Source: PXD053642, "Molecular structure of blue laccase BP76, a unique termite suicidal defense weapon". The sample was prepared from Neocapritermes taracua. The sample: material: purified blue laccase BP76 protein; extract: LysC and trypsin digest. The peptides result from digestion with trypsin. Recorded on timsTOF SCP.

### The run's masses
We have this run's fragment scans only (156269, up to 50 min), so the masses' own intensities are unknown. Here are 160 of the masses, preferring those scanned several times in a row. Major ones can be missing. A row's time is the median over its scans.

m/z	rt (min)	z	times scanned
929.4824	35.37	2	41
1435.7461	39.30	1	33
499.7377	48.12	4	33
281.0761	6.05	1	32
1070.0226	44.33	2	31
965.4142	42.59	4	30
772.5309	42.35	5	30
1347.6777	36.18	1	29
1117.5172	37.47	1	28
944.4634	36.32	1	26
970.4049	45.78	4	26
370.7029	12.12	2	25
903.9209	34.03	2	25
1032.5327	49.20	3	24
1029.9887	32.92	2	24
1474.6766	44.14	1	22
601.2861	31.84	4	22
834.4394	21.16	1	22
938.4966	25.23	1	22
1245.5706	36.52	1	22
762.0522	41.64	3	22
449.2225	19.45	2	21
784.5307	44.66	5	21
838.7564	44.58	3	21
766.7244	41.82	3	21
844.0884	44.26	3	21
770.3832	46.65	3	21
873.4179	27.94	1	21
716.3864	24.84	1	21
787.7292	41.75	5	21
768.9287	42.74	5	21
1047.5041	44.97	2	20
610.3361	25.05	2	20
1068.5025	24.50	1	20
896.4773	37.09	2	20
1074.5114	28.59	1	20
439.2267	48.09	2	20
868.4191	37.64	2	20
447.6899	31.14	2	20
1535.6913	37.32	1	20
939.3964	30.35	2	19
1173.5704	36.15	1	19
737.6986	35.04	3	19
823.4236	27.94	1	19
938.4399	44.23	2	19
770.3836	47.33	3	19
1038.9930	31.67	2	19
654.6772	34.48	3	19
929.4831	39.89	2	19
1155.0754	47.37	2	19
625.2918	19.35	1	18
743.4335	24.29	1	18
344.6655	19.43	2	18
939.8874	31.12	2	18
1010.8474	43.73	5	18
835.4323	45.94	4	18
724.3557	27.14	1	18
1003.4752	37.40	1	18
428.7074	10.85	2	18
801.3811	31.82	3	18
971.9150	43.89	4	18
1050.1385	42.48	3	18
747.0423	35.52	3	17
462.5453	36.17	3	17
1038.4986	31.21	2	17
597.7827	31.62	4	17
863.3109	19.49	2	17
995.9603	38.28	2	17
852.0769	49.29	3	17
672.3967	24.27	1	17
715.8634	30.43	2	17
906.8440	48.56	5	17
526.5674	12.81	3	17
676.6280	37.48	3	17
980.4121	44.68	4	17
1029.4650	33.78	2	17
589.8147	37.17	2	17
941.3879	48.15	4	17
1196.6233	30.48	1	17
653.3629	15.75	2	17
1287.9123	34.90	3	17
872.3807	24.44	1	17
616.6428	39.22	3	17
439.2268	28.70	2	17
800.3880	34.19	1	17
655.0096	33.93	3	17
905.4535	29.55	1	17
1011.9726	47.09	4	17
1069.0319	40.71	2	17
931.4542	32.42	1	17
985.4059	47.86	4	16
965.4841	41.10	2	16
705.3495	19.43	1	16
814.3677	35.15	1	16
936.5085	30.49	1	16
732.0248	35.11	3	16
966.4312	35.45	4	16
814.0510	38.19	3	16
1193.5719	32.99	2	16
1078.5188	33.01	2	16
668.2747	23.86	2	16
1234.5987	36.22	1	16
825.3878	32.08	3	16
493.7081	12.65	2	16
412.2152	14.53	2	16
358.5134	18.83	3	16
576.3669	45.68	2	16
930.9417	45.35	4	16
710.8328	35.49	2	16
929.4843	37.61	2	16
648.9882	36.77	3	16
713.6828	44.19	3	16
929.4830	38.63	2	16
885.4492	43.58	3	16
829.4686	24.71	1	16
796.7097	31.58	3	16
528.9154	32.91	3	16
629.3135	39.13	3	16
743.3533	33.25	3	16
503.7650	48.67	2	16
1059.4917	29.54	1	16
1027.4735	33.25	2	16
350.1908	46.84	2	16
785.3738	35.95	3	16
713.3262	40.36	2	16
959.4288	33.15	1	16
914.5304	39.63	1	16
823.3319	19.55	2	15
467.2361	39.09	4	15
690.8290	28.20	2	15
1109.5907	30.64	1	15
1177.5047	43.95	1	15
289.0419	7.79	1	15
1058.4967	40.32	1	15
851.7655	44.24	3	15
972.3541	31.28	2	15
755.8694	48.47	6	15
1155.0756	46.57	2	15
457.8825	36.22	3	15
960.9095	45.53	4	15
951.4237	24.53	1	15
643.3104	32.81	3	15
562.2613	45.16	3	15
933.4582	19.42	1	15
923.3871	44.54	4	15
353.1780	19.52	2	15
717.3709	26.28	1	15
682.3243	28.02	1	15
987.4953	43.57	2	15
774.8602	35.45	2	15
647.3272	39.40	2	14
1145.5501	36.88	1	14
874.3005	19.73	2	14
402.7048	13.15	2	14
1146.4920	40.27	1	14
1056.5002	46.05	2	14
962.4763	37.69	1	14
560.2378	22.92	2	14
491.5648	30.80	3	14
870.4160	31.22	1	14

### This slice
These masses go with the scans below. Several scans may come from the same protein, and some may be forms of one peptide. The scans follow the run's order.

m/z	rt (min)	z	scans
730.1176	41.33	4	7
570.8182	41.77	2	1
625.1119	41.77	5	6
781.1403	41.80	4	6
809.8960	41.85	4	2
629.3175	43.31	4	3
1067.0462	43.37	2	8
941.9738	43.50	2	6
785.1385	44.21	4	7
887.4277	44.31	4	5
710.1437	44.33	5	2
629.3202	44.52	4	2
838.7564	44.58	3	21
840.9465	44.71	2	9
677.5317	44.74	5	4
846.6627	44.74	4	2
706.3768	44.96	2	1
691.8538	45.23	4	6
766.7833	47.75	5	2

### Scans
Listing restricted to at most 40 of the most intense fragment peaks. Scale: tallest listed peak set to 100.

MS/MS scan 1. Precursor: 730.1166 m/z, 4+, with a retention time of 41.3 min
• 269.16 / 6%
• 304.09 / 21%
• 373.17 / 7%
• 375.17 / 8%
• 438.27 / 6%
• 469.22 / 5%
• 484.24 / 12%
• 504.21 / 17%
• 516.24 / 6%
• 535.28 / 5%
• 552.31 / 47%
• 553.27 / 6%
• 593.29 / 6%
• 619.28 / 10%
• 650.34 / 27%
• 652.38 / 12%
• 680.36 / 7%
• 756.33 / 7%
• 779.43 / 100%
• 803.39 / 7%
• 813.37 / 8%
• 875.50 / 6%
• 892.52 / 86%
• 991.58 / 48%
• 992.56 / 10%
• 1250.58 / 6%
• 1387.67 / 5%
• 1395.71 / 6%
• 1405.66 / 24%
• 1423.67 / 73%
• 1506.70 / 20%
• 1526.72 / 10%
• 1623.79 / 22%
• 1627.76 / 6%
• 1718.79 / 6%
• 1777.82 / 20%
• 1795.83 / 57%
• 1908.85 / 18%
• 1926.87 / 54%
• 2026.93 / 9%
Matches: {"VPLGANVQIVMGDVTPASDLHH(+15.99)PFHLH": "fair", "VPLGANVQIVMGDVTP(+15.99)ASDLHHPFHLH": "speculative", "VPLGANVQIVMGDVTPASDLH(+15.99)HPFHLH": "speculative", "VPLGANVQIVMGDVTPASDLHHPFH(+15.99)LH": "speculative"}
The doubt is over which residue is modified.
Protein: Laccase BP76 (A0A0S3AND7, Neocapritermes taracua)
Peak labels for the leading candidate:
mz,ion
269.16,y2 +LH
650.34,y5 +PFH
803.39,y6 +H(+15.99)
1423.67,y12
1623.79,y14 +VT
1795.83,y16 +GD
1926.87,y17 +M
438.27,b5
552.31,b6 +N
779.43,b8 +VQ
892.52,b9 +I
991.58,b10 +V
1405.66,y12-H2O
1506.70,y13-H2O
1777.82,y16-H2O
1908.85,y17-H2O
535.28,b6-NH3
875.50,b9-NH3
304.09,internal MGD
373.17,internal GDVT
484.24,internal PASDL

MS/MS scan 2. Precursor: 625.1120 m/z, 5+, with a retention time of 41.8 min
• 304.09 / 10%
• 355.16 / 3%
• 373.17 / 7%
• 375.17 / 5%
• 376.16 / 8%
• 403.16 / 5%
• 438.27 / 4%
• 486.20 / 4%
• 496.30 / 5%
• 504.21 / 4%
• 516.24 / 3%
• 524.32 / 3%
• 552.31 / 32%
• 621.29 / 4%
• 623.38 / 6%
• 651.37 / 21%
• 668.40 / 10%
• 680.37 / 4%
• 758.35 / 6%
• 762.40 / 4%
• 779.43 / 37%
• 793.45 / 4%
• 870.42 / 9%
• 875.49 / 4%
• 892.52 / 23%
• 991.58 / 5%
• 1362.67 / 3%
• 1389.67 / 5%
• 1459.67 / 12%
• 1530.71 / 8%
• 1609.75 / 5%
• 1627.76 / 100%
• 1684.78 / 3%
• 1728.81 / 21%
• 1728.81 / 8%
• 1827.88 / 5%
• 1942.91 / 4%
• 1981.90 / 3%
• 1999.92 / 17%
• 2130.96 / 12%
Matches: {"VPLGANVQIVMGDVTPASDLHHPFHLHGY": "firm"}
Protein: Laccase BP76 (A0A0S3AND7, Neocapritermes taracua)
Peak labels:
mz,ion
376.16,y3 +HGY
870.42,y7
1459.67,y12
1530.71,y13 +A
1627.76,y14 +P
1728.81,y15 +T
1827.88,y16 +V
1942.91,y17 +D
1999.92,y18 +G
2130.96,y19 +M
438.27,b5
552.31,b6 +N
651.37,b7 +V
779.43,b8 +Q
892.52,b9 +I
991.58,b10 +V
1609.75,y14-H2O
1981.90,y18-H2O
762.40,b8-NH3
875.49,b9-NH3
524.32,a6
623.38,a7
304.09,internal MGD
373.17,internal GDVT
403.16,internal VMGD
621.29,internal PASDLH

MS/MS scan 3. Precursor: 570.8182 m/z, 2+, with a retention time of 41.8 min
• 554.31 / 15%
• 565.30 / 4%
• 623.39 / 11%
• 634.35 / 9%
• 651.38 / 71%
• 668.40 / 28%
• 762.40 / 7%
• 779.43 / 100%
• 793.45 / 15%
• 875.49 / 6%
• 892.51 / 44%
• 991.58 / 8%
Matches: {"VPLGANVQIVM": "speculative"}
Protein: Laccase BP76 (A0A0S3AND7, Neocapritermes taracua), if the peptide is right
Peak labels:
mz,ion
651.38,b7
779.43,b8 +Q
892.51,b9 +I
991.58,b10 +V
634.35,b7-NH3
762.40,b8-NH3
875.49,b9-NH3
623.39,a7

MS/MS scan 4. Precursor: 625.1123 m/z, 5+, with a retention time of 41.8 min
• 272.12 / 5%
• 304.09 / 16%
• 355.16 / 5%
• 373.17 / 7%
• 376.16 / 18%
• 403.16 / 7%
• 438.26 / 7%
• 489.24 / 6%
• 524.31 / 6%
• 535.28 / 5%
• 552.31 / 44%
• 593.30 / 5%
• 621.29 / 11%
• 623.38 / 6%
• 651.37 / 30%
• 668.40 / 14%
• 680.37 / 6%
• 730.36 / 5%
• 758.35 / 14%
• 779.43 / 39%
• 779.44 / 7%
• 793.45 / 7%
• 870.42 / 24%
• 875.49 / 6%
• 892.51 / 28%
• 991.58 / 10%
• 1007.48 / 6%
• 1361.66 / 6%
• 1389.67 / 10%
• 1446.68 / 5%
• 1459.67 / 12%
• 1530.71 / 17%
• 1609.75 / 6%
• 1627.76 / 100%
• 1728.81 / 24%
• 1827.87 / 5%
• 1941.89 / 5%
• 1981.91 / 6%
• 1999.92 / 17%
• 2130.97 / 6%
Same precursor as scan 2 and at about the same time. The peaks in common include scan 2's y7, y12, y13, y14, y15, y16, y18 and y19.
Matches: {"VPLGANVQIVMGDVTPASDLHHPFHLHGY": "firm"}
Protein: Laccase BP76 (A0A0S3AND7, Neocapritermes taracua)
Peak labels:
mz,ion
376.16,y3 +HGY
489.24,y4 +L
870.42,y7 +PFH
1007.48,y8 +H
1459.67,y12
1530.71,y13 +A
1627.76,y14 +P
1728.81,y15 +T
1827.87,y16 +V
1999.92,y18 +GD
2130.97,y19 +M
438.26,b5
552.31,b6 +N
651.37,b7 +V
779.44,b8 +Q
892.51,b9 +I
991.58,b10 +V
1609.75,y14-H2O
1981.91,y18-H2O
535.28,b6-NH3
875.49,b9-NH3
524.31,a6
623.38,a7
272.12,internal GDV
304.09,internal MGD
373.17,internal GDVT
403.16,internal VMGD
621.29,internal PASDLH

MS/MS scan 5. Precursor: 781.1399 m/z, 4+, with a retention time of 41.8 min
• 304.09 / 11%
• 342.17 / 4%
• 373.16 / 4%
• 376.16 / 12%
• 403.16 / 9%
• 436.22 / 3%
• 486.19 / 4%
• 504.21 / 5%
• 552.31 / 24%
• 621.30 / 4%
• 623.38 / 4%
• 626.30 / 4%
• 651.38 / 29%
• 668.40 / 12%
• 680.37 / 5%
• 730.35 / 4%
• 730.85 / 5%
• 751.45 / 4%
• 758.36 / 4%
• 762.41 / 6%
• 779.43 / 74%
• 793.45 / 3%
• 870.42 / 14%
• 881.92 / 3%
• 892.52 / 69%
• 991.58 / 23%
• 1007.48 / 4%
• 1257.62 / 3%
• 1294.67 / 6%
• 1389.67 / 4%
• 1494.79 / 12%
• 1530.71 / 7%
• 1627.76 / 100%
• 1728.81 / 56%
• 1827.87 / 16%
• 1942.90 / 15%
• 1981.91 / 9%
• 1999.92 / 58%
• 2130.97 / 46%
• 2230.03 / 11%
Same neutral mass as scan 4, at another charge and at about the same time. Shared peaks include that scan's y7, y8, y13, y14, y15, y16, y18 and y19.
Matches: {"VPLGANVQIVMGDVTPASDLHHPFHLHGY": "firm"}
Protein: Laccase BP76 (A0A0S3AND7, Neocapritermes taracua)
Peak labels:
mz,ion
376.16,y3 +HGY
626.30,y5 +HL
870.42,y7 +PF
1007.48,y8 +H
1257.62,y10 +LH
1530.71,y13 +ASD
1627.76,y14 +P
1728.81,y15 +T
1827.87,y16 +V
1942.90,y17 +D
1999.92,y18 +G
2130.97,y19 +M
2230.03,y20 +V
552.31,b6
651.38,b7 +V
779.43,b8 +Q
892.52,b9 +I
991.58,b10 +V
1294.67,b13 +MGD
1494.79,b15 +VT
1981.91,y18-H2O
762.41,b8-NH3
623.38,a7
304.09,internal MGD
342.17,internal NVQ
403.16,internal VMGD
621.30,internal PASDLH

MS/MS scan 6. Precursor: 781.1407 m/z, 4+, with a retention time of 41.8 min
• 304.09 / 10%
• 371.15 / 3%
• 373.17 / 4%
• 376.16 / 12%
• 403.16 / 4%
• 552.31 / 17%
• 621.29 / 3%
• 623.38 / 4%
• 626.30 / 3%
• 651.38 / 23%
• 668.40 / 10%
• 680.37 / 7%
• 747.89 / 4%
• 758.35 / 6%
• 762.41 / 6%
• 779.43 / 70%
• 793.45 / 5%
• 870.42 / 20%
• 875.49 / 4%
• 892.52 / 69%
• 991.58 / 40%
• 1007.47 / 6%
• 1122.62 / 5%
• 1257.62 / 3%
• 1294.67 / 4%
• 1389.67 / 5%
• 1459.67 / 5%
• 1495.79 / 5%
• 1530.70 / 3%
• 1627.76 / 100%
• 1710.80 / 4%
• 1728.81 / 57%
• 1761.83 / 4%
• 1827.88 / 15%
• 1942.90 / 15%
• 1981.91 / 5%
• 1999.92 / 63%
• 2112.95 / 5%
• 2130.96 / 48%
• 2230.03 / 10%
Same precursor as scan 5 and at about the same time. The peaks in common include scan 5's y13, y14, y15, y16, y17, y18, y19 and y20.
Matches: {"VPLGANVQIVMGDVTPASDLHHPFHLHGY": "firm"}
Protein: Laccase BP76 (A0A0S3AND7, Neocapritermes taracua)
Peak labels:
mz,ion
376.16,y3 +HGY
626.30,y5 +HL
870.42,y7 +PF
1007.47,y8 +H
1257.62,y10 +LH
1459.67,y12 +SD
1530.70,y13 +A
1627.76,y14 +P
1728.81,y15 +T
1827.88,y16 +V
1942.90,y17 +D
1999.92,y18 +G
2130.96,y19 +M
2230.03,y20 +V
552.31,b6
651.38,b7 +V
779.43,b8 +Q
892.52,b9 +I
991.58,b10 +V
1122.62,b11 +M
1294.67,b13 +GD
1710.80,y15-H2O
1981.91,y18-H2O
2112.95,y19-H2O
762.41,b8-NH3
875.49,b9-NH3
623.38,a7
304.09,internal MGD
371.15,internal PASD
373.17,internal GDVT
403.16,internal VMGD
621.29,internal PASDLH

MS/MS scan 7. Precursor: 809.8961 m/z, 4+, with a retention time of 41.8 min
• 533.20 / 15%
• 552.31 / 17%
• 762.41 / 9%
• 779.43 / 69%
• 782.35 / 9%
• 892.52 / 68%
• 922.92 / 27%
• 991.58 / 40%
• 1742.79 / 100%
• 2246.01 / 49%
Compared with scan 6, the neutral mass is about 115.02 Da heavier. The peaks in common include that scan's b6, b8, b9 and b10. Moved by the same mass: that scan's y14 to 1742.79 (y15 here), y19 to 2246.01 (y20 here).
Matches: {"VPLGANVQIVMGDVTPASDLHHPFHLHGYD": "tentative"}
Protein: Laccase BP76 (A0A0S3AND7, Neocapritermes taracua), if the peptide is right
Peak labels:
mz,ion
1742.79,y15
2246.01,y20
782.35,y21^3+ +V
552.31,b6
779.43,b8 +VQ
892.52,b9 +I
991.58,b10 +V
762.41,b8-NH3

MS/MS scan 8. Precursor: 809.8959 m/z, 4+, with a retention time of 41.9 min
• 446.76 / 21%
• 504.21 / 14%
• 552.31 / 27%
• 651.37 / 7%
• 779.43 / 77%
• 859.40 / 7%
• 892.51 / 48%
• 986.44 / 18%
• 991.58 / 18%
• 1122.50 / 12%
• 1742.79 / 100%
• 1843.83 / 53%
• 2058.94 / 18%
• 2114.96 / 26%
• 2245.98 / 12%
Relative to scan 6, this peptide measures about 115.02 Da heavier. Shared peaks include that scan's b6, b7, b8, b9 and b10. Shifted by that mass: scan 6's y8 to 1122.50 (y9 here), y14 to 1742.79 (y15 here), y15 to 1843.83 (y16 here), y18 to 2114.96 (y19 here), y19 to 2245.98 (y20 here).
Matches: {"VPLGANVQIVMGDVTPASDLHHPFHLHGYD": "good"}
Protein: Laccase BP76 (A0A0S3AND7, Neocapritermes taracua)
Peak labels:
mz,ion
1122.50,y9
1742.79,y15
1843.83,y16 +T
2114.96,y19 +GDV
2245.98,y20 +M
552.31,b6
651.37,b7 +V
779.43,b8 +Q
892.51,b9 +I
991.58,b10 +V

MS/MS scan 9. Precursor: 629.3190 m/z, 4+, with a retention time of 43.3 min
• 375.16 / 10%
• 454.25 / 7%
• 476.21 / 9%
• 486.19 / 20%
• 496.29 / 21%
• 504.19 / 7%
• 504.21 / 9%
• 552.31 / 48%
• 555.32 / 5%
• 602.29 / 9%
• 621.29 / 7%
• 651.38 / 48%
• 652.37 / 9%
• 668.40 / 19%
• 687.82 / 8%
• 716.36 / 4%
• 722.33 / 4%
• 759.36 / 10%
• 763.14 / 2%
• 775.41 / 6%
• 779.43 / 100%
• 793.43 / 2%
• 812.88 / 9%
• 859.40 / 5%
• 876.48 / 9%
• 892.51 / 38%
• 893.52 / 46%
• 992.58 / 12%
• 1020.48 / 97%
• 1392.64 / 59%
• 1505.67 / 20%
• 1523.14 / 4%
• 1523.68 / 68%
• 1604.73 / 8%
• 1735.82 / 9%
Against scan 2, the neutral mass is about 607.28 Da lighter. Recurring here: scan 2's b6, b7, b8 and b9. Moved by the same mass: that scan's y14 to 1020.48 (y9 here), y18 to 1392.64 (y13 here), y19 to 1523.68 (y14 here).
Matches: {"VPLGANVQIVMGDVTPASDLHHPF": "good"}
Protein: Laccase BP76 (A0A0S3AND7, Neocapritermes taracua)
Peak labels:
mz,ion
1020.48,y9
1392.64,y13
1523.68,y14 +M
1735.82,y16 +IV
552.31,b6
651.38,b7 +V
779.43,b8 +Q
892.51,b9 +I
687.82,y13-H2O^2+
1505.67,y14-H2O
1604.73,y15-H2O
621.29,internal PASDLH

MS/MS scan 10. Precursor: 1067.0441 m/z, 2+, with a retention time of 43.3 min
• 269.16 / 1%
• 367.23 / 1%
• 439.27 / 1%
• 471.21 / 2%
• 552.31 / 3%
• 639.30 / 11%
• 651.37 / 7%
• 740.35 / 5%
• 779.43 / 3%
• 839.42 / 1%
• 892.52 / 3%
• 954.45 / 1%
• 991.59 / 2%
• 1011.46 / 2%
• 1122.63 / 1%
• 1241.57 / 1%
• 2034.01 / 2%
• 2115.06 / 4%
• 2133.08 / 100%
Relative to scan 9, the neutral mass is about 381.17 Da lighter. Shared peaks include scan 9's b6, b7, b8 and b9. Shifted by that mass: that scan's y9 to 639.30 (y6 here), y13 to 1011.46 (y10 here).
Matches: {"VPLGANVQIVMGDVTPASDLH": "firm"}
Protein: Laccase BP76 (A0A0S3AND7, Neocapritermes taracua)
Peak labels:
mz,ion
269.16,y2 +LH
471.21,y4 +SD
639.30,y6 +PA
740.35,y7 +T
839.42,y8 +V
954.45,y9 +D
1011.46,y10 +G
1241.57,y12 +VM
2034.01,y20
367.23,b4
552.31,b6 +AN
651.37,b7 +V
779.43,b8 +Q
892.52,b9 +I
991.59,b10 +V
1122.63,b11 +M
2133.08,precursor

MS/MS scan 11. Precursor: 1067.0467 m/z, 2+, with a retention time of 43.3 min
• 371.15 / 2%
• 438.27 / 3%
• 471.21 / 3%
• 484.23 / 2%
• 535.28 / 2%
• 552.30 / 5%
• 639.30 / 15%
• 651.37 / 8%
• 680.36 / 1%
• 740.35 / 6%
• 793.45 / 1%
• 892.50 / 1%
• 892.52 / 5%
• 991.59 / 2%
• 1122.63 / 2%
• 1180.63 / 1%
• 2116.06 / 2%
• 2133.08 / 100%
Same precursor as scan 10 and at about the same time. Recurring here: scan 10's b6, b7, b9, b10, b11, y4, y6 and y7.
Matches: {"VPLGANVQIVMGDVTPASDLH": "good"}
Protein: Laccase BP76 (A0A0S3AND7, Neocapritermes taracua)
Peak labels:
mz,ion
471.21,y4
639.30,y6 +PA
740.35,y7 +T
438.27,b5
552.30,b6 +N
651.37,b7 +V
892.52,b9 +QI
991.59,b10 +V
1122.63,b11 +M
535.28,b6-NH3
2133.08,precursor
371.15,internal PASD

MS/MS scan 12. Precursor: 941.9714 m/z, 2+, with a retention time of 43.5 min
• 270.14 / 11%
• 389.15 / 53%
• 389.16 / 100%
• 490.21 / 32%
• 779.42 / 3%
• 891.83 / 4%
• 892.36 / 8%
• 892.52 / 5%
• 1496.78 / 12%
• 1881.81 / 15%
Relative to scan 10, the neutral mass is about 250.15 Da lighter. Shared peaks include that scan's b9. Moved by the same mass: scan 10's y6 to 389.16 (y4 here), y7 to 490.21 (y5 here).
Matches: {"VPLGANVQIVMGDVTPASD": "tentative"}
Protein: Laccase BP76 (A0A0S3AND7, Neocapritermes taracua), if the peptide is right
Peak labels:
mz,ion
389.16,y4
490.21,y5 +T
892.36,y9
892.52,b9

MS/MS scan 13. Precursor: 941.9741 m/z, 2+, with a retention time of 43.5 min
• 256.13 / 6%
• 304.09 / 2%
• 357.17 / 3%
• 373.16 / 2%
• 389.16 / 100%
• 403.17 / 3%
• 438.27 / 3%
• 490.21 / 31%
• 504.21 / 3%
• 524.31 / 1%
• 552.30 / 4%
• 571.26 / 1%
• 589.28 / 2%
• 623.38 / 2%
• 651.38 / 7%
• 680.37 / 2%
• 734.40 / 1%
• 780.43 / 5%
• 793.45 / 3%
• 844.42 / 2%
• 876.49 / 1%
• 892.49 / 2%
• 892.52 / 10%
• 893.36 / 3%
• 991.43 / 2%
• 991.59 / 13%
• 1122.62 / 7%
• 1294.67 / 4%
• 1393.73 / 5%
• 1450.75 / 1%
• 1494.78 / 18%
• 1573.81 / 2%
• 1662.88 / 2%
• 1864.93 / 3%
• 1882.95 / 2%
Against scan 10, the neutral mass is about 250.14 Da lighter. The peaks in common include that scan's b6, b7, b9, b10 and b11. Shifted by that mass: scan 10's y6 to 389.16 (y4 here), y7 to 490.21 (y5 here), y8 to 589.28 (y6 here), y12 to 991.43 (y10 here).
Matches: {"VPLGANVQIVMGDVTPASD": "firm"}
Protein: Laccase BP76 (A0A0S3AND7, Neocapritermes taracua)
Peak labels:
mz,ion
389.16,y4
490.21,y5 +T
589.28,y6 +V
991.43,y10
438.27,b5
552.30,b6 +N
651.38,b7 +V
892.52,b9 +QI
991.59,b10 +V
1122.62,b11 +M
1294.67,b13 +GD
1393.73,b14 +V
1494.78,b15 +T
1662.88,b17 +PA
1573.81,b16-H2O
623.38,a7
1882.95,precursor
304.09,internal MGD
357.17,internal TPAS
373.16,internal GDVT

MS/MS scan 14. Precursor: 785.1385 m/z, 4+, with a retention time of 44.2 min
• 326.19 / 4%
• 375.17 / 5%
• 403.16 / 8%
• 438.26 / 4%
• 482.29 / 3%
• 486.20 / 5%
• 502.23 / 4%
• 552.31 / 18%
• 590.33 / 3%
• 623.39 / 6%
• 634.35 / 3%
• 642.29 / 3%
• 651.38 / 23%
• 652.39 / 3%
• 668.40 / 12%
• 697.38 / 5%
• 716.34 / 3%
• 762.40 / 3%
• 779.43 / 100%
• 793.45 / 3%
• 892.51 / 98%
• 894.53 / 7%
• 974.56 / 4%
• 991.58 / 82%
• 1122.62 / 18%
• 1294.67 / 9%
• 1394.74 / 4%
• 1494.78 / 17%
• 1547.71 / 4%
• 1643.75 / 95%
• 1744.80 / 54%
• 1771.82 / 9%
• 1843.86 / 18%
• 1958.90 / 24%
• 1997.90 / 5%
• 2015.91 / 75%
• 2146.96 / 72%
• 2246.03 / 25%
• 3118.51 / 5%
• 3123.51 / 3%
Matches: {"VPLGANVQIVMGDVTPASDLHHPFH(+15.99)LHGY": "speculative", "VPLGANVQIVMGDVTPASDLHHPFHLH(+15.99)GY": "speculative", "VPLGANVQIVMGDVTP(+15.99)ASDLHHPFHLHGY": "speculative", "VPLGANVQIVMGDVTPASDLHHP(+15.99)FHLHGY": "speculative"}
The doubt is over which residue is modified.
Protein: Laccase BP76 (A0A0S3AND7, Neocapritermes taracua), if the peptide is right
Peak labels for the leading candidate:
mz,ion
1643.75,y14
1744.80,y15 +T
1843.86,y16 +V
1958.90,y17 +D
2015.91,y18 +G
2146.96,y19 +M
2246.03,y20 +V
552.31,b6
651.38,b7 +V
779.43,b8 +Q
892.51,b9 +I
991.58,b10 +V
1122.62,b11 +M
1294.67,b13 +GD
1494.78,b15 +VT
1997.90,y18-H2O
634.35,b7-NH3
762.40,b8-NH3
974.56,b10-NH3
623.39,a7
403.16,internal VMGD

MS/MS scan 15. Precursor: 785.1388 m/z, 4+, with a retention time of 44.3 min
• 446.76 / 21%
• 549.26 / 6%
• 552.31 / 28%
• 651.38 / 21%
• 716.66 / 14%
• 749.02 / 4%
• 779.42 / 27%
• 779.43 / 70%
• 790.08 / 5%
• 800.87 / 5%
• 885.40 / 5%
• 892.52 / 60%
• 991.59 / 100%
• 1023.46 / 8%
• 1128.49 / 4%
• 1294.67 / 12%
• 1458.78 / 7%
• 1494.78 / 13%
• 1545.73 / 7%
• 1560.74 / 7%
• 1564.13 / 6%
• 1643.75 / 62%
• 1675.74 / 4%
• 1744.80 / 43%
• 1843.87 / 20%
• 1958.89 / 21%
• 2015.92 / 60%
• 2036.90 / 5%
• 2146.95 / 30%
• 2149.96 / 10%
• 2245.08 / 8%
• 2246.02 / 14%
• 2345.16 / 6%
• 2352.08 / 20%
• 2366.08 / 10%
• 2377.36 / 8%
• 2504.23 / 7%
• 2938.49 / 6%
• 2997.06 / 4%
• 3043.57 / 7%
Matches: {"VPLGANVQIVMGDVTPASDLHHP(+15.99)FHLHGY": "speculative", "VPLGANVQIVMGDVTPASDLHH(+15.99)PFHLHGY": "speculative", "VPLGANVQIVMGDVTPASDLHHPFH(+15.99)LHGY": "speculative", "VPLGANVQIVMGDVTPASDLHHPFHLH(+15.99)GY": "speculative"}
The doubt is over which residue is modified.
Protein: Laccase BP76 (A0A0S3AND7, Neocapritermes taracua)
Peak labels for the leading candidate:
mz,ion
1643.75,y14
1744.80,y15 +T
1843.87,y16 +V
1958.89,y17 +D
2015.92,y18 +G
2146.95,y19 +M
2246.02,y20 +V
552.31,b6
651.38,b7 +V
779.43,b8 +Q
892.52,b9 +I
991.59,b10 +V
1294.67,b13 +MGD
1494.78,b15 +VT

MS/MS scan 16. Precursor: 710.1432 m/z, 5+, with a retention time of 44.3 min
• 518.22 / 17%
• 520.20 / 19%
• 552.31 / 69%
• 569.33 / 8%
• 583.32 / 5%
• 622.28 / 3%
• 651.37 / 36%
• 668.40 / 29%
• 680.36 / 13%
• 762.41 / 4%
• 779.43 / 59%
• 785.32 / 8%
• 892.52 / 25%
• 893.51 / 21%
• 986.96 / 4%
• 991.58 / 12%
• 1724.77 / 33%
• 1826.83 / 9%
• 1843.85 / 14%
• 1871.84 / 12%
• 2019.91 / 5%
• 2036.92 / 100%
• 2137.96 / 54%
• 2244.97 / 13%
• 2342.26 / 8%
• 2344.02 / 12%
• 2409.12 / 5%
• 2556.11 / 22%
Compared with scan 8, the neutral mass is about 310.13 Da heavier. Shared peaks include that scan's b6, b7, b8, b9 and b10. Shifted by that mass: that scan's y20 to 2556.11 (y22 here).
Matches: {"VPLGANVQIVM(+15.99)GDVTPASDLHHPFHLHGYDFF": "good"}
Protein: Laccase BP76 (A0A0S3AND7, Neocapritermes taracua)
Peak labels:
mz,ion
785.32,y6
2036.92,y17
2137.96,y18 +T
2556.11,y22
552.31,b6
651.37,b7 +V
779.43,b8 +Q
892.52,b9 +I
991.58,b10 +V
762.41,b8-NH3

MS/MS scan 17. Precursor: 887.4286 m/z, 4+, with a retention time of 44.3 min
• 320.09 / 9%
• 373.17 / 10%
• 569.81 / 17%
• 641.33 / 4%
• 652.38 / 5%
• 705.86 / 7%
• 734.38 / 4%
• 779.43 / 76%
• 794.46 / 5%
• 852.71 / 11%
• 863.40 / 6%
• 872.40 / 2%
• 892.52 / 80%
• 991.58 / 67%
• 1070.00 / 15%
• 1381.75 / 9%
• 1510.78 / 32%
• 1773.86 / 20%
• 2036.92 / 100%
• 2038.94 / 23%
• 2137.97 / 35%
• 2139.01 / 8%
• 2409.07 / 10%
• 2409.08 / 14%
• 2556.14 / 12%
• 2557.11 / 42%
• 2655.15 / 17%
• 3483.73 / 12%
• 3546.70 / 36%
Same neutral mass as scan 16, in a different charge state and at about the same time. Shared peaks include that scan's b8, b9, b10, y17 and y18.
Matches: {"VPLGANVQIVM(+15.99)GDVTPASDLHHPFHLHGYDFF": "tentative"}
Protein: Laccase BP76 (A0A0S3AND7, Neocapritermes taracua), if the peptide is right
Peak labels:
mz,ion
2036.92,y17
2137.97,y18 +T
2409.08,y21 +GDV
852.71,y22^3+ +M(+15.99)
779.43,b8
892.52,b9 +I
991.58,b10 +V
1510.78,b15
1773.86,precursor^2+
3546.70,precursor
320.09,internal M(+15.99)GD
373.17,internal GDVT

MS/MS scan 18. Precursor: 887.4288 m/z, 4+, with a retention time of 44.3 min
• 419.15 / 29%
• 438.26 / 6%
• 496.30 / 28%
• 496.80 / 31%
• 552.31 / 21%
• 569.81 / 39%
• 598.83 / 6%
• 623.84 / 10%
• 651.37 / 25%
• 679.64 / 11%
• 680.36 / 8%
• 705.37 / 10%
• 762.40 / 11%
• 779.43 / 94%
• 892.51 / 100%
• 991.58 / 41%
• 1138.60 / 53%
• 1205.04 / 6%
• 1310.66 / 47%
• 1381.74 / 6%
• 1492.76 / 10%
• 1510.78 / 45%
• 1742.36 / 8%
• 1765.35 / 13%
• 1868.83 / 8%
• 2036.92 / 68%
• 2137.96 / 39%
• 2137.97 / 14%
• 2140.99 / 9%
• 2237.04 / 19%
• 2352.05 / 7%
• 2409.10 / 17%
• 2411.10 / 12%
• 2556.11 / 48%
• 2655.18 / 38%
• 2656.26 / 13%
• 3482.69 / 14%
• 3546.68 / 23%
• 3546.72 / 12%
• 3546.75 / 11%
Same neutral mass as scan 16, at another charge and at about the same time. The peaks in common include that scan's b6, b7, b8, b9, b10, y17, y18 and y22.
Matches: {"VPLGANVQIVM(+15.99)GDVTPASDLHHPFHLHGYDFF": "good"}
Protein: Laccase BP76 (A0A0S3AND7, Neocapritermes taracua)
Peak labels:
mz,ion
1868.83,y15
2036.92,y17 +PA
679.64,y17^3+
2137.97,y18 +T
2237.04,y19 +V
2352.05,y20 +D
2409.10,y21 +G
1205.04,y21^2+
2556.11,y22 +M(+15.99)
2655.18,y23 +V
438.26,b5
552.31,b6 +N
651.37,b7 +V
779.43,b8 +Q
892.51,b9 +I
991.58,b10 +V
1138.60,b11 +M(+15.99)
1310.66,b13 +GD
1510.78,b15 +VT
762.40,b8-NH3
1492.76,b15-H2O
3546.68,precursor
419.15,internal VM(+15.99)GD

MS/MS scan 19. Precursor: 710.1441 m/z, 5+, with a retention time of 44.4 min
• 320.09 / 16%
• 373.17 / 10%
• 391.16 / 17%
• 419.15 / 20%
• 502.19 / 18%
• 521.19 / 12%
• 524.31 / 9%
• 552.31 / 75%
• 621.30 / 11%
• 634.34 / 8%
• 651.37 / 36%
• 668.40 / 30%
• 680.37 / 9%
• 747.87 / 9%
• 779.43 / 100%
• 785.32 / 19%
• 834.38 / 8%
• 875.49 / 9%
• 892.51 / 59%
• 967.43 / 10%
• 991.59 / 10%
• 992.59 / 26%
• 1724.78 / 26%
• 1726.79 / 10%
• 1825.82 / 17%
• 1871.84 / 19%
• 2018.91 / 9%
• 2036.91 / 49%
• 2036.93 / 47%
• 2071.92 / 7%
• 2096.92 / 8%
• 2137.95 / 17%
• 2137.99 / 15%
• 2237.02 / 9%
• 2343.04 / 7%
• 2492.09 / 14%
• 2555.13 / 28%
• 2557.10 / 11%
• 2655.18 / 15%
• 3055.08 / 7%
The same neutral mass as scan 18, in a different charge state and at about the same time. Recurring here: that scan's b7, b8, b9, b10, y17, y18, y19 and y23.
Matches: {"VPLGANVQIVM(+15.99)GDVTPASDLHHPFHLHGYDFF": "good"}
Protein: Laccase BP76 (A0A0S3AND7, Neocapritermes taracua)
Peak labels:
mz,ion
785.32,y6
2036.93,y17
2137.99,y18 +T
2237.02,y19 +V
2655.18,y23
552.31,b6
651.37,b7 +V
779.43,b8 +Q
892.51,b9 +I
991.59,b10 +V
2018.91,y17-H2O
634.34,b7-NH3
875.49,b9-NH3
524.31,a6
320.09,internal M(+15.99)GD
373.17,internal GDVT
419.15,internal VM(+15.99)GD
621.30,internal PASDLH

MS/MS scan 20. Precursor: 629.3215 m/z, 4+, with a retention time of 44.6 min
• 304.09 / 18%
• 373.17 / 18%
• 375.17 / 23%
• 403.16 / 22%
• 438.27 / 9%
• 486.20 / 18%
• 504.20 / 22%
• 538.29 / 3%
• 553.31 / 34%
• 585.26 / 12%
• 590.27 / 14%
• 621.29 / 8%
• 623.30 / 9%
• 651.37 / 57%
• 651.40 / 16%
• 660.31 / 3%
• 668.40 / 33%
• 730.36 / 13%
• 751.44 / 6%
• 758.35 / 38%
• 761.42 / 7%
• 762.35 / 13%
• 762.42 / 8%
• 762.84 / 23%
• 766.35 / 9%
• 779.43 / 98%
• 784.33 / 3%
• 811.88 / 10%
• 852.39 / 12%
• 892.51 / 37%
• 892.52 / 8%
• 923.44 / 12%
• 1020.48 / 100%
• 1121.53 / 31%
Same precursor as scan 9. Shared peaks include scan 9's b7, b8, b9 and y9.
Matches: {"VPLGANVQIVMGDVTPASDLHHPF": "good"}
Protein: Laccase BP76 (A0A0S3AND7, Neocapritermes taracua)
Peak labels:
mz,ion
852.39,y7
923.44,y8 +A
1020.48,y9 +P
1121.53,y10 +T
762.35,y14^2+
811.88,y15^2+ +V
438.27,b5
651.37,b7 +NV
779.43,b8 +Q
892.52,b9 +I
761.42,b8-H2O
751.44,a8
304.09,internal MGD
403.16,internal VMGD
621.29,internal PASDLH
762.84,y14^2+ isotope

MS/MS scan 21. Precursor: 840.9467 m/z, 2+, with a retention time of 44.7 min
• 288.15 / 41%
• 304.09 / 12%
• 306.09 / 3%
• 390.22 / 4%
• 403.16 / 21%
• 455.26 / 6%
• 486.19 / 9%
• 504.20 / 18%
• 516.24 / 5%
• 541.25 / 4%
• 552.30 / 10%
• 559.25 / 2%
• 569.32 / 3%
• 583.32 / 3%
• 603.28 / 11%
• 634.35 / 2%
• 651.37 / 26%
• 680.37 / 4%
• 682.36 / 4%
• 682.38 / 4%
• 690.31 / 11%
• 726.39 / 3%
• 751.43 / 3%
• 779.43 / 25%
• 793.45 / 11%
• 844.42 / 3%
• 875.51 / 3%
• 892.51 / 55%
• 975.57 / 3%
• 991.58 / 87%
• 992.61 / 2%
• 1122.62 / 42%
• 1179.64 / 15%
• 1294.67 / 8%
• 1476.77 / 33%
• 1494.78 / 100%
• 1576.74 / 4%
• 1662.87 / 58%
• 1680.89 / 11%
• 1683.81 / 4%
Relative to scan 13, this peptide measures about 202.05 Da lighter. Recurring here: scan 13's b7, b9, b10, b11, b13 and b15. Shifted by that mass: that scan's y5 to 288.15 (y3 here).
Matches: {"VPLGANVQIVMGDVTPA": "firm"}
Protein: Laccase BP76 (A0A0S3AND7, Neocapritermes taracua)
Peak labels:
mz,ion
288.15,y3 +TPA
690.31,y7
651.37,b7
779.43,b8 +Q
892.51,b9 +I
991.58,b10 +V
1122.62,b11 +M
1179.64,b12 +G
1294.67,b13 +D
1494.78,b15 +VT
634.35,b7-NH3
1476.77,b15-H2O
1680.89,precursor
304.09,internal MGD
403.16,internal VMGD
455.26,internal NVQI

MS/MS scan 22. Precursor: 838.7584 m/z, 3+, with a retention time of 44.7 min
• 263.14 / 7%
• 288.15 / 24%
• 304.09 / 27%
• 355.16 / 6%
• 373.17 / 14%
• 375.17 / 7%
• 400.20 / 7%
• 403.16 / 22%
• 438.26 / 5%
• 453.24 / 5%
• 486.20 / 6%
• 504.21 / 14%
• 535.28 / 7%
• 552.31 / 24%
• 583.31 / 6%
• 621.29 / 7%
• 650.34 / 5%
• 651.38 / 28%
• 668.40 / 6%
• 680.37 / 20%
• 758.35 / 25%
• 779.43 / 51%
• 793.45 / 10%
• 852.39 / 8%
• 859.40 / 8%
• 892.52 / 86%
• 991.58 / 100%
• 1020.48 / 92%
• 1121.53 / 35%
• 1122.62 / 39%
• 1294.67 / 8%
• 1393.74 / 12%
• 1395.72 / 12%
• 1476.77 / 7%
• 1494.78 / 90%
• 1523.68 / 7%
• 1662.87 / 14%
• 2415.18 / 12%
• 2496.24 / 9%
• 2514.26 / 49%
Same neutral mass as scan 20, in a different charge state and at about the same time. Shared peaks include that scan's b5, b7, b8, b9, y7, y9 and y10.
Matches: {"VPLGANVQIVMGDVTPASDLHHPF": "firm"}
Protein: Laccase BP76 (A0A0S3AND7, Neocapritermes taracua)
Peak labels:
mz,ion
263.14,y2 +PF
400.20,y3 +H
650.34,y5 +LH
852.39,y7 +SD
1020.48,y9 +PA
1121.53,y10 +T
1523.68,y14
2415.18,y23
438.26,b5
552.31,b6 +N
651.38,b7 +V
779.43,b8 +Q
892.52,b9 +I
991.58,b10 +V
1122.62,b11 +M
1294.67,b13 +GD
1393.74,b14 +V
1494.78,b15 +T
1662.87,b17 +PA
535.28,b6-NH3
1476.77,b15-H2O
2514.26,precursor
304.09,internal MGD
373.17,internal GDVT
403.16,internal VMGD
453.24,internal PLGAN
621.29,internal PASDLH

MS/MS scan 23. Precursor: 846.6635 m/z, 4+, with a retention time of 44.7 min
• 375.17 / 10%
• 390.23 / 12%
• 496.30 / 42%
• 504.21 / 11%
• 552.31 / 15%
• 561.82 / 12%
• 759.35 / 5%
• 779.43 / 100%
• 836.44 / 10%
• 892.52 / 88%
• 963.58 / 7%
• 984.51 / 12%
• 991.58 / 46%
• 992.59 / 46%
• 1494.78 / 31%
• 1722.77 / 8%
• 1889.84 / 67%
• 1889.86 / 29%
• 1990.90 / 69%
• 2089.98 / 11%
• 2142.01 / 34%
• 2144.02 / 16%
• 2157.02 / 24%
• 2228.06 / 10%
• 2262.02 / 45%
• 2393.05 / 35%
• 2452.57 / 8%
Against scan 8, the neutral mass is about 147.07 Da heavier. Shared peaks include scan 8's b6, b8, b9 and b10. Shifted by that mass: scan 8's y15 to 1889.86 (y16 here), y16 to 1990.90 (y17 here), y19 to 2262.02 (y20 here), y20 to 2393.05 (y21 here).
Matches: {"VPLGANVQIVMGDVTPASDLHHPFHLHGYDF": "good"}
Protein: Laccase BP76 (A0A0S3AND7, Neocapritermes taracua)
Peak labels:
mz,ion
1889.86,y16
1990.90,y17 +T
2089.98,y18 +V
2262.02,y20 +GD
2393.05,y21 +M
552.31,b6
779.43,b8 +VQ
892.52,b9 +I
991.58,b10 +V
1494.78,b15
963.58,a10
992.59,b10 isotope

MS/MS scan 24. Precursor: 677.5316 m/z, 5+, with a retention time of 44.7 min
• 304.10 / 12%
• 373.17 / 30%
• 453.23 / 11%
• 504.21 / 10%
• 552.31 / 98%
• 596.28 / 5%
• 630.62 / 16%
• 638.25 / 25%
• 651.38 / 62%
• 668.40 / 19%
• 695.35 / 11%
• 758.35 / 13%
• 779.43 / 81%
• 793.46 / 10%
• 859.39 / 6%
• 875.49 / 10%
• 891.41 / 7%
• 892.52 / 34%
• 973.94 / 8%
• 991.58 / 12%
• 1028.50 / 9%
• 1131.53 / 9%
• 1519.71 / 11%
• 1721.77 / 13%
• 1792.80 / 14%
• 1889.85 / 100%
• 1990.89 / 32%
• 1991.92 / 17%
Same neutral mass as scan 23, in a different charge state and at about the same time. Shared peaks include scan 23's b6, b8, b9, b10, y16 and y17.
Matches: {"VPLGANVQIVMGDVTPASDLHHPFHLHGYDF": "good"}
Protein: Laccase BP76 (A0A0S3AND7, Neocapritermes taracua)
Peak labels:
mz,ion
638.25,y5
1519.71,y12
1721.77,y14 +SD
1792.80,y15 +A
1889.85,y16 +P
630.62,y16^3+
1990.89,y17 +T
1131.53,y20^2+ +GDV
552.31,b6
651.38,b7 +V
779.43,b8 +Q
892.52,b9 +I
991.58,b10 +V
875.49,b9-NH3
304.10,internal MGD
373.17,internal GDVT

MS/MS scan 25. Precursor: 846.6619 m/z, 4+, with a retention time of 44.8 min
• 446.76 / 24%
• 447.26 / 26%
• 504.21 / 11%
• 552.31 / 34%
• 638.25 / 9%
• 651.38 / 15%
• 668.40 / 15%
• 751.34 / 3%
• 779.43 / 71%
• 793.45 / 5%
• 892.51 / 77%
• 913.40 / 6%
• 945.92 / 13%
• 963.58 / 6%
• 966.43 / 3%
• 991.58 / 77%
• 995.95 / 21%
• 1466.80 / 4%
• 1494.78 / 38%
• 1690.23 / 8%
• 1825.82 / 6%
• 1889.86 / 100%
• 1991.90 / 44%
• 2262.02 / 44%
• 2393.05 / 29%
Same neutral mass as scan 24, in a different charge state and at about the same time. The peaks in common include scan 24's b6, b7, b8, b9, b10, y5 and y16.
Matches: {"VPLGANVQIVMGDVTPASDLHHPFHLHGYDF": "good"}
Protein: Laccase BP76 (A0A0S3AND7, Neocapritermes taracua)
Peak labels:
mz,ion
638.25,y5
751.34,y6 +L
1889.86,y16
995.95,y17^2+ +T
2262.02,y20 +GDV
2393.05,y21 +M
552.31,b6
651.38,b7 +V
779.43,b8 +Q
892.51,b9 +I
991.58,b10 +V
1494.78,b15
963.58,a10

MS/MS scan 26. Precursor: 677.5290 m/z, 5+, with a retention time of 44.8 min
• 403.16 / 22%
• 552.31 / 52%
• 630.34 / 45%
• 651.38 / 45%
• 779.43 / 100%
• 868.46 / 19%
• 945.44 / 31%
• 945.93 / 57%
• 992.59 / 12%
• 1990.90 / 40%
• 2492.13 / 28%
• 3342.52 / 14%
Same neutral mass as scan 25, in a different charge state and at about the same time. Shared peaks include that scan's b6, b7 and b8.
Matches: {"VPLGANVQIVMGDVTPASDLHHPFHLHGYDF": "tentative"}
Protein: Laccase BP76 (A0A0S3AND7, Neocapritermes taracua), if the peptide is right
Peak labels:
mz,ion
945.44,y16^2+
1990.90,y17 +T
2492.13,y22
552.31,b6
651.38,b7 +V
779.43,b8 +Q
403.16,internal VMGD

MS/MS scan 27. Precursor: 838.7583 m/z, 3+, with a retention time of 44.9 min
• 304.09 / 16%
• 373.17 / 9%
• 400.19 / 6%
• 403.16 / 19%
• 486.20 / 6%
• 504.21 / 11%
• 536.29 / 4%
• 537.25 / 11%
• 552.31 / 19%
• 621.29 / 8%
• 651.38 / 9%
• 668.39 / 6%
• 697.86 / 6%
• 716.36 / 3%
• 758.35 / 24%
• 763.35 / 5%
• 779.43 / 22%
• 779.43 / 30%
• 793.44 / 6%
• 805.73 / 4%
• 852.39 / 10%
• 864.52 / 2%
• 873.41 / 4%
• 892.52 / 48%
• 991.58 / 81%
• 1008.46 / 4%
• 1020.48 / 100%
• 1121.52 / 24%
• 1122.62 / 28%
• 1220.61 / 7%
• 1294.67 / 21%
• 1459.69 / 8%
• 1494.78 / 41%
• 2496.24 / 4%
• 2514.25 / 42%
The same precursor as scan 22 and at about the same time. The peaks in common include scan 22's b10, b11, b13, b15, y3, y7, y9 and y10.
Matches: {"VPLGANVQIVMGDVTPASDLHHPF": "firm"}
Protein: Laccase BP76 (A0A0S3AND7, Neocapritermes taracua)
Peak labels:
mz,ion
400.19,y3 +HPF
537.25,y4 +H
852.39,y7 +SDL
1020.48,y9 +PA
1121.52,y10 +T
1220.61,y11 +V
805.73,y23^3+
552.31,b6
651.38,b7 +V
779.43,b8 +Q
892.52,b9 +I
991.58,b10 +V
1122.62,b11 +M
1294.67,b13 +GD
1494.78,b15 +VT
864.52,a9
2514.25,precursor
304.09,internal MGD
373.17,internal GDVT
403.16,internal VMGD
621.29,internal PASDLH

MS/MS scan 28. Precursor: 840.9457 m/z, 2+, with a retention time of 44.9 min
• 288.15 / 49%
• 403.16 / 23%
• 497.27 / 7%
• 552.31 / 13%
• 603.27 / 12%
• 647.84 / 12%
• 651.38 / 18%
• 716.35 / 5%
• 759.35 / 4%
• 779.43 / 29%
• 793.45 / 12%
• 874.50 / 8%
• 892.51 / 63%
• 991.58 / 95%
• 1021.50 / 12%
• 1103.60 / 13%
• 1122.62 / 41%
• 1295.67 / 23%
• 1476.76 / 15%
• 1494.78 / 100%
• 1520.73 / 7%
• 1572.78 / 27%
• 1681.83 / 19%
The same precursor as scan 21 and at about the same time. The peaks in common include that scan's b7, b8, b9, b10, b11, b15 and y3.
Matches: {"VPLGANVQIVMGDVTPA": "firm"}
Protein: Laccase BP76 (A0A0S3AND7, Neocapritermes taracua)
Peak labels:
mz,ion
288.15,y3 +TPA
552.31,b6
651.38,b7 +V
779.43,b8 +Q
892.51,b9 +I
991.58,b10 +V
1122.62,b11 +M
1494.78,b15
1476.76,b15-H2O
403.16,internal VMGD

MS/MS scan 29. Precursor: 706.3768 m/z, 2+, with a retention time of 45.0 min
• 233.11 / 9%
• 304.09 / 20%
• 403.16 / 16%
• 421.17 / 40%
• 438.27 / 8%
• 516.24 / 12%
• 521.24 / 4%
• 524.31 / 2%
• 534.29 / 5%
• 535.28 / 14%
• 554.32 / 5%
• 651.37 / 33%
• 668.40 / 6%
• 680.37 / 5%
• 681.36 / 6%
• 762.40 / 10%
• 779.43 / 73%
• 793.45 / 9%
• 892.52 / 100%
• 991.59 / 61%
Relative to scan 28, the neutral mass is about 269.14 Da lighter. Shared peaks include that scan's b7, b8, b9 and b10.
Matches: {"VPLGANVQIVMGDV": "good"}
Protein: Laccase BP76 (A0A0S3AND7, Neocapritermes taracua)
Peak labels:
mz,ion
233.11,y2 +DV
421.17,y4 +MG
438.27,b5
651.37,b7 +NV
779.43,b8 +Q
892.52,b9 +I
991.59,b10 +V
403.16,y4-H2O
534.29,b6-H2O
535.28,b6-NH3
762.40,b8-NH3

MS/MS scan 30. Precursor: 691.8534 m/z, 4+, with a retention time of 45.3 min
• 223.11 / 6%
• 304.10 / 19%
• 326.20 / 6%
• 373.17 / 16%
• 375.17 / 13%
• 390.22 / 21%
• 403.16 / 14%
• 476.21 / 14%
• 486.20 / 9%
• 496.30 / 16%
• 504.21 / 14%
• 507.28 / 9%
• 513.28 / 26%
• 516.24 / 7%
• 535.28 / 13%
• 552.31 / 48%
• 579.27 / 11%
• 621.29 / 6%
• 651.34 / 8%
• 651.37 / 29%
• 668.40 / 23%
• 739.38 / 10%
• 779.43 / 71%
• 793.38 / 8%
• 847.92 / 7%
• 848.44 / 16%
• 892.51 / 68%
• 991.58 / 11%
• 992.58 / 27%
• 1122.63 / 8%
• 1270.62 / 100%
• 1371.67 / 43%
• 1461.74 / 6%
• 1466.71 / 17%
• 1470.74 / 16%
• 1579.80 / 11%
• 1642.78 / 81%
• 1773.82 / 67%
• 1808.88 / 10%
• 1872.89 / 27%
Against scan 20, this peptide measures about 250.13 Da heavier. Recurring here: scan 20's b7, b8 and b9. Shifted by that mass: scan 20's y9 to 1270.62 (y11 here), y10 to 1371.67 (y12 here).
Matches: {"VPLGANVQIVMGDVTPASDLHHPFHL": "good"}
Protein: Laccase BP76 (A0A0S3AND7, Neocapritermes taracua)
Peak labels:
mz,ion
513.28,y4
1270.62,y11
1371.67,y12 +T
1470.74,y13 +V
793.38,y14^2+ +D
1642.78,y15 +G
1773.82,y16 +M
1872.89,y17 +V
552.31,b6
651.37,b7 +V
779.43,b8 +Q
892.51,b9 +I
991.58,b10 +V
1122.63,b11 +M
535.28,b6-NH3
304.10,internal MGD
373.17,internal GDVT
403.16,internal VMGD
621.29,internal PASDLH

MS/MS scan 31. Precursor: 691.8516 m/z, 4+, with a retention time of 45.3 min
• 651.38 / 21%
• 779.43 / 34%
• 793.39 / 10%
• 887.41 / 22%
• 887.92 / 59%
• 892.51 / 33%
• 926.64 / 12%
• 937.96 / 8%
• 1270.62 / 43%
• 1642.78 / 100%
The same precursor as scan 30 and at about the same time. Shared peaks include that scan's b7, b8, b9, y11, y14^2+ and y15.
Matches: {"VPLGANVQIVMGDVTPASDLHHPFHL": "good"}
Protein: Laccase BP76 (A0A0S3AND7, Neocapritermes taracua)
Peak labels:
mz,ion
1270.62,y11
793.39,y14^2+ +DVT
1642.78,y15 +G
887.41,y16^2+ +M
651.38,b7
779.43,b8 +Q
892.51,b9 +I

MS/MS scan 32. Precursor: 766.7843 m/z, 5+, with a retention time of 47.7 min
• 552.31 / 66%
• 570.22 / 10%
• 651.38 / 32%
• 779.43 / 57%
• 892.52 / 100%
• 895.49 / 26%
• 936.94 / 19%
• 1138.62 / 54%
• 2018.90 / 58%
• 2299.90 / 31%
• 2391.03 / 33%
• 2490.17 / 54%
Compared with scan 18, this peptide measures about 283.20 Da heavier. Recurring here: scan 18's b6, b7, b8, b9 and b11.
Matches: {"VPLGANVQIVM(+15.99)GDVTPASDLHHPFHLHGYDFFVIA": "tentative"}
Protein: Laccase BP76 (A0A0S3AND7, Neocapritermes taracua), if the peptide is right
Peak labels:
mz,ion
552.31,b6
651.38,b7 +V
779.43,b8 +Q
892.52,b9 +I
1138.62,b11 +VM(+15.99)

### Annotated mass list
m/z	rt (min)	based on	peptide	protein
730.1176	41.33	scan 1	VPLGANVQIVMGDVTPASDLHH(+15.99)PFHLH (site uncertain)	Laccase BP76 (A0A0S3AND7)
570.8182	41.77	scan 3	VPLGANVQIVM (only a guess)	Laccase BP76 (A0A0S3AND7), if the peptide is right
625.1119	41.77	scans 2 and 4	VPLGANVQIVMGDVTPASDLHHPFHLHGY	Laccase BP76 (A0A0S3AND7)
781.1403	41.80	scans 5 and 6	VPLGANVQIVMGDVTPASDLHHPFHLHGY	Laccase BP76 (A0A0S3AND7)
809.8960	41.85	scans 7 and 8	VPLGANVQIVMGDVTPASDLHHPFHLHGYD	Laccase BP76 (A0A0S3AND7)
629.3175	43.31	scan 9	VPLGANVQIVMGDVTPASDLHHPF	Laccase BP76 (A0A0S3AND7)
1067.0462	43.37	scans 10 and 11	VPLGANVQIVMGDVTPASDLH	Laccase BP76 (A0A0S3AND7)
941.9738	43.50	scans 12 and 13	VPLGANVQIVMGDVTPASD	Laccase BP76 (A0A0S3AND7)
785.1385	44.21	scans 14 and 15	VPLGANVQIVMGDVTPASDLHHPFH(+15.99)LHGY (only a guess)	Laccase BP76 (A0A0S3AND7), if the peptide is right
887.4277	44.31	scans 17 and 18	VPLGANVQIVM(+15.99)GDVTPASDLHHPFHLHGYDFF	Laccase BP76 (A0A0S3AND7)
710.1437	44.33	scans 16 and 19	VPLGANVQIVM(+15.99)GDVTPASDLHHPFHLHGYDFF	Laccase BP76 (A0A0S3AND7)
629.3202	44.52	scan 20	VPLGANVQIVMGDVTPASDLHHPF	Laccase BP76 (A0A0S3AND7)
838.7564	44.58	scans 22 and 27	VPLGANVQIVMGDVTPASDLHHPF	Laccase BP76 (A0A0S3AND7)
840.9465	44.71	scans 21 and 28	VPLGANVQIVMGDVTPA	Laccase BP76 (A0A0S3AND7)
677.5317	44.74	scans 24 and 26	VPLGANVQIVMGDVTPASDLHHPFHLHGYDF	Laccase BP76 (A0A0S3AND7)
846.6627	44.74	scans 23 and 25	VPLGANVQIVMGDVTPASDLHHPFHLHGYDF	Laccase BP76 (A0A0S3AND7)
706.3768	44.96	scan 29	VPLGANVQIVMGDV	Laccase BP76 (A0A0S3AND7)
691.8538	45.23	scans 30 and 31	VPLGANVQIVMGDVTPASDLHHPFHL	Laccase BP76 (A0A0S3AND7)
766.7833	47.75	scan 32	VPLGANVQIVM(+15.99)GDVTPASDLHHPFHLHGYDFFVIA (uncertain)	Laccase BP76 (A0A0S3AND7), if the peptide is right

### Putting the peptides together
- Scans 1, 2, 4, 5, 6, 8, 9, 10, 11, 13, 15, 16, 18, 19, 20, 21, 22, 23, 24, 25, 27, 28, 29, 30 and 31: 11 peptides of Laccase BP76 (A0A0S3AND7, Neocapritermes taracua). These scans cover residues 522-553 of its 657 residues. Scans 3, 7, 12, 14, 17, 26 and 32 may belong here too.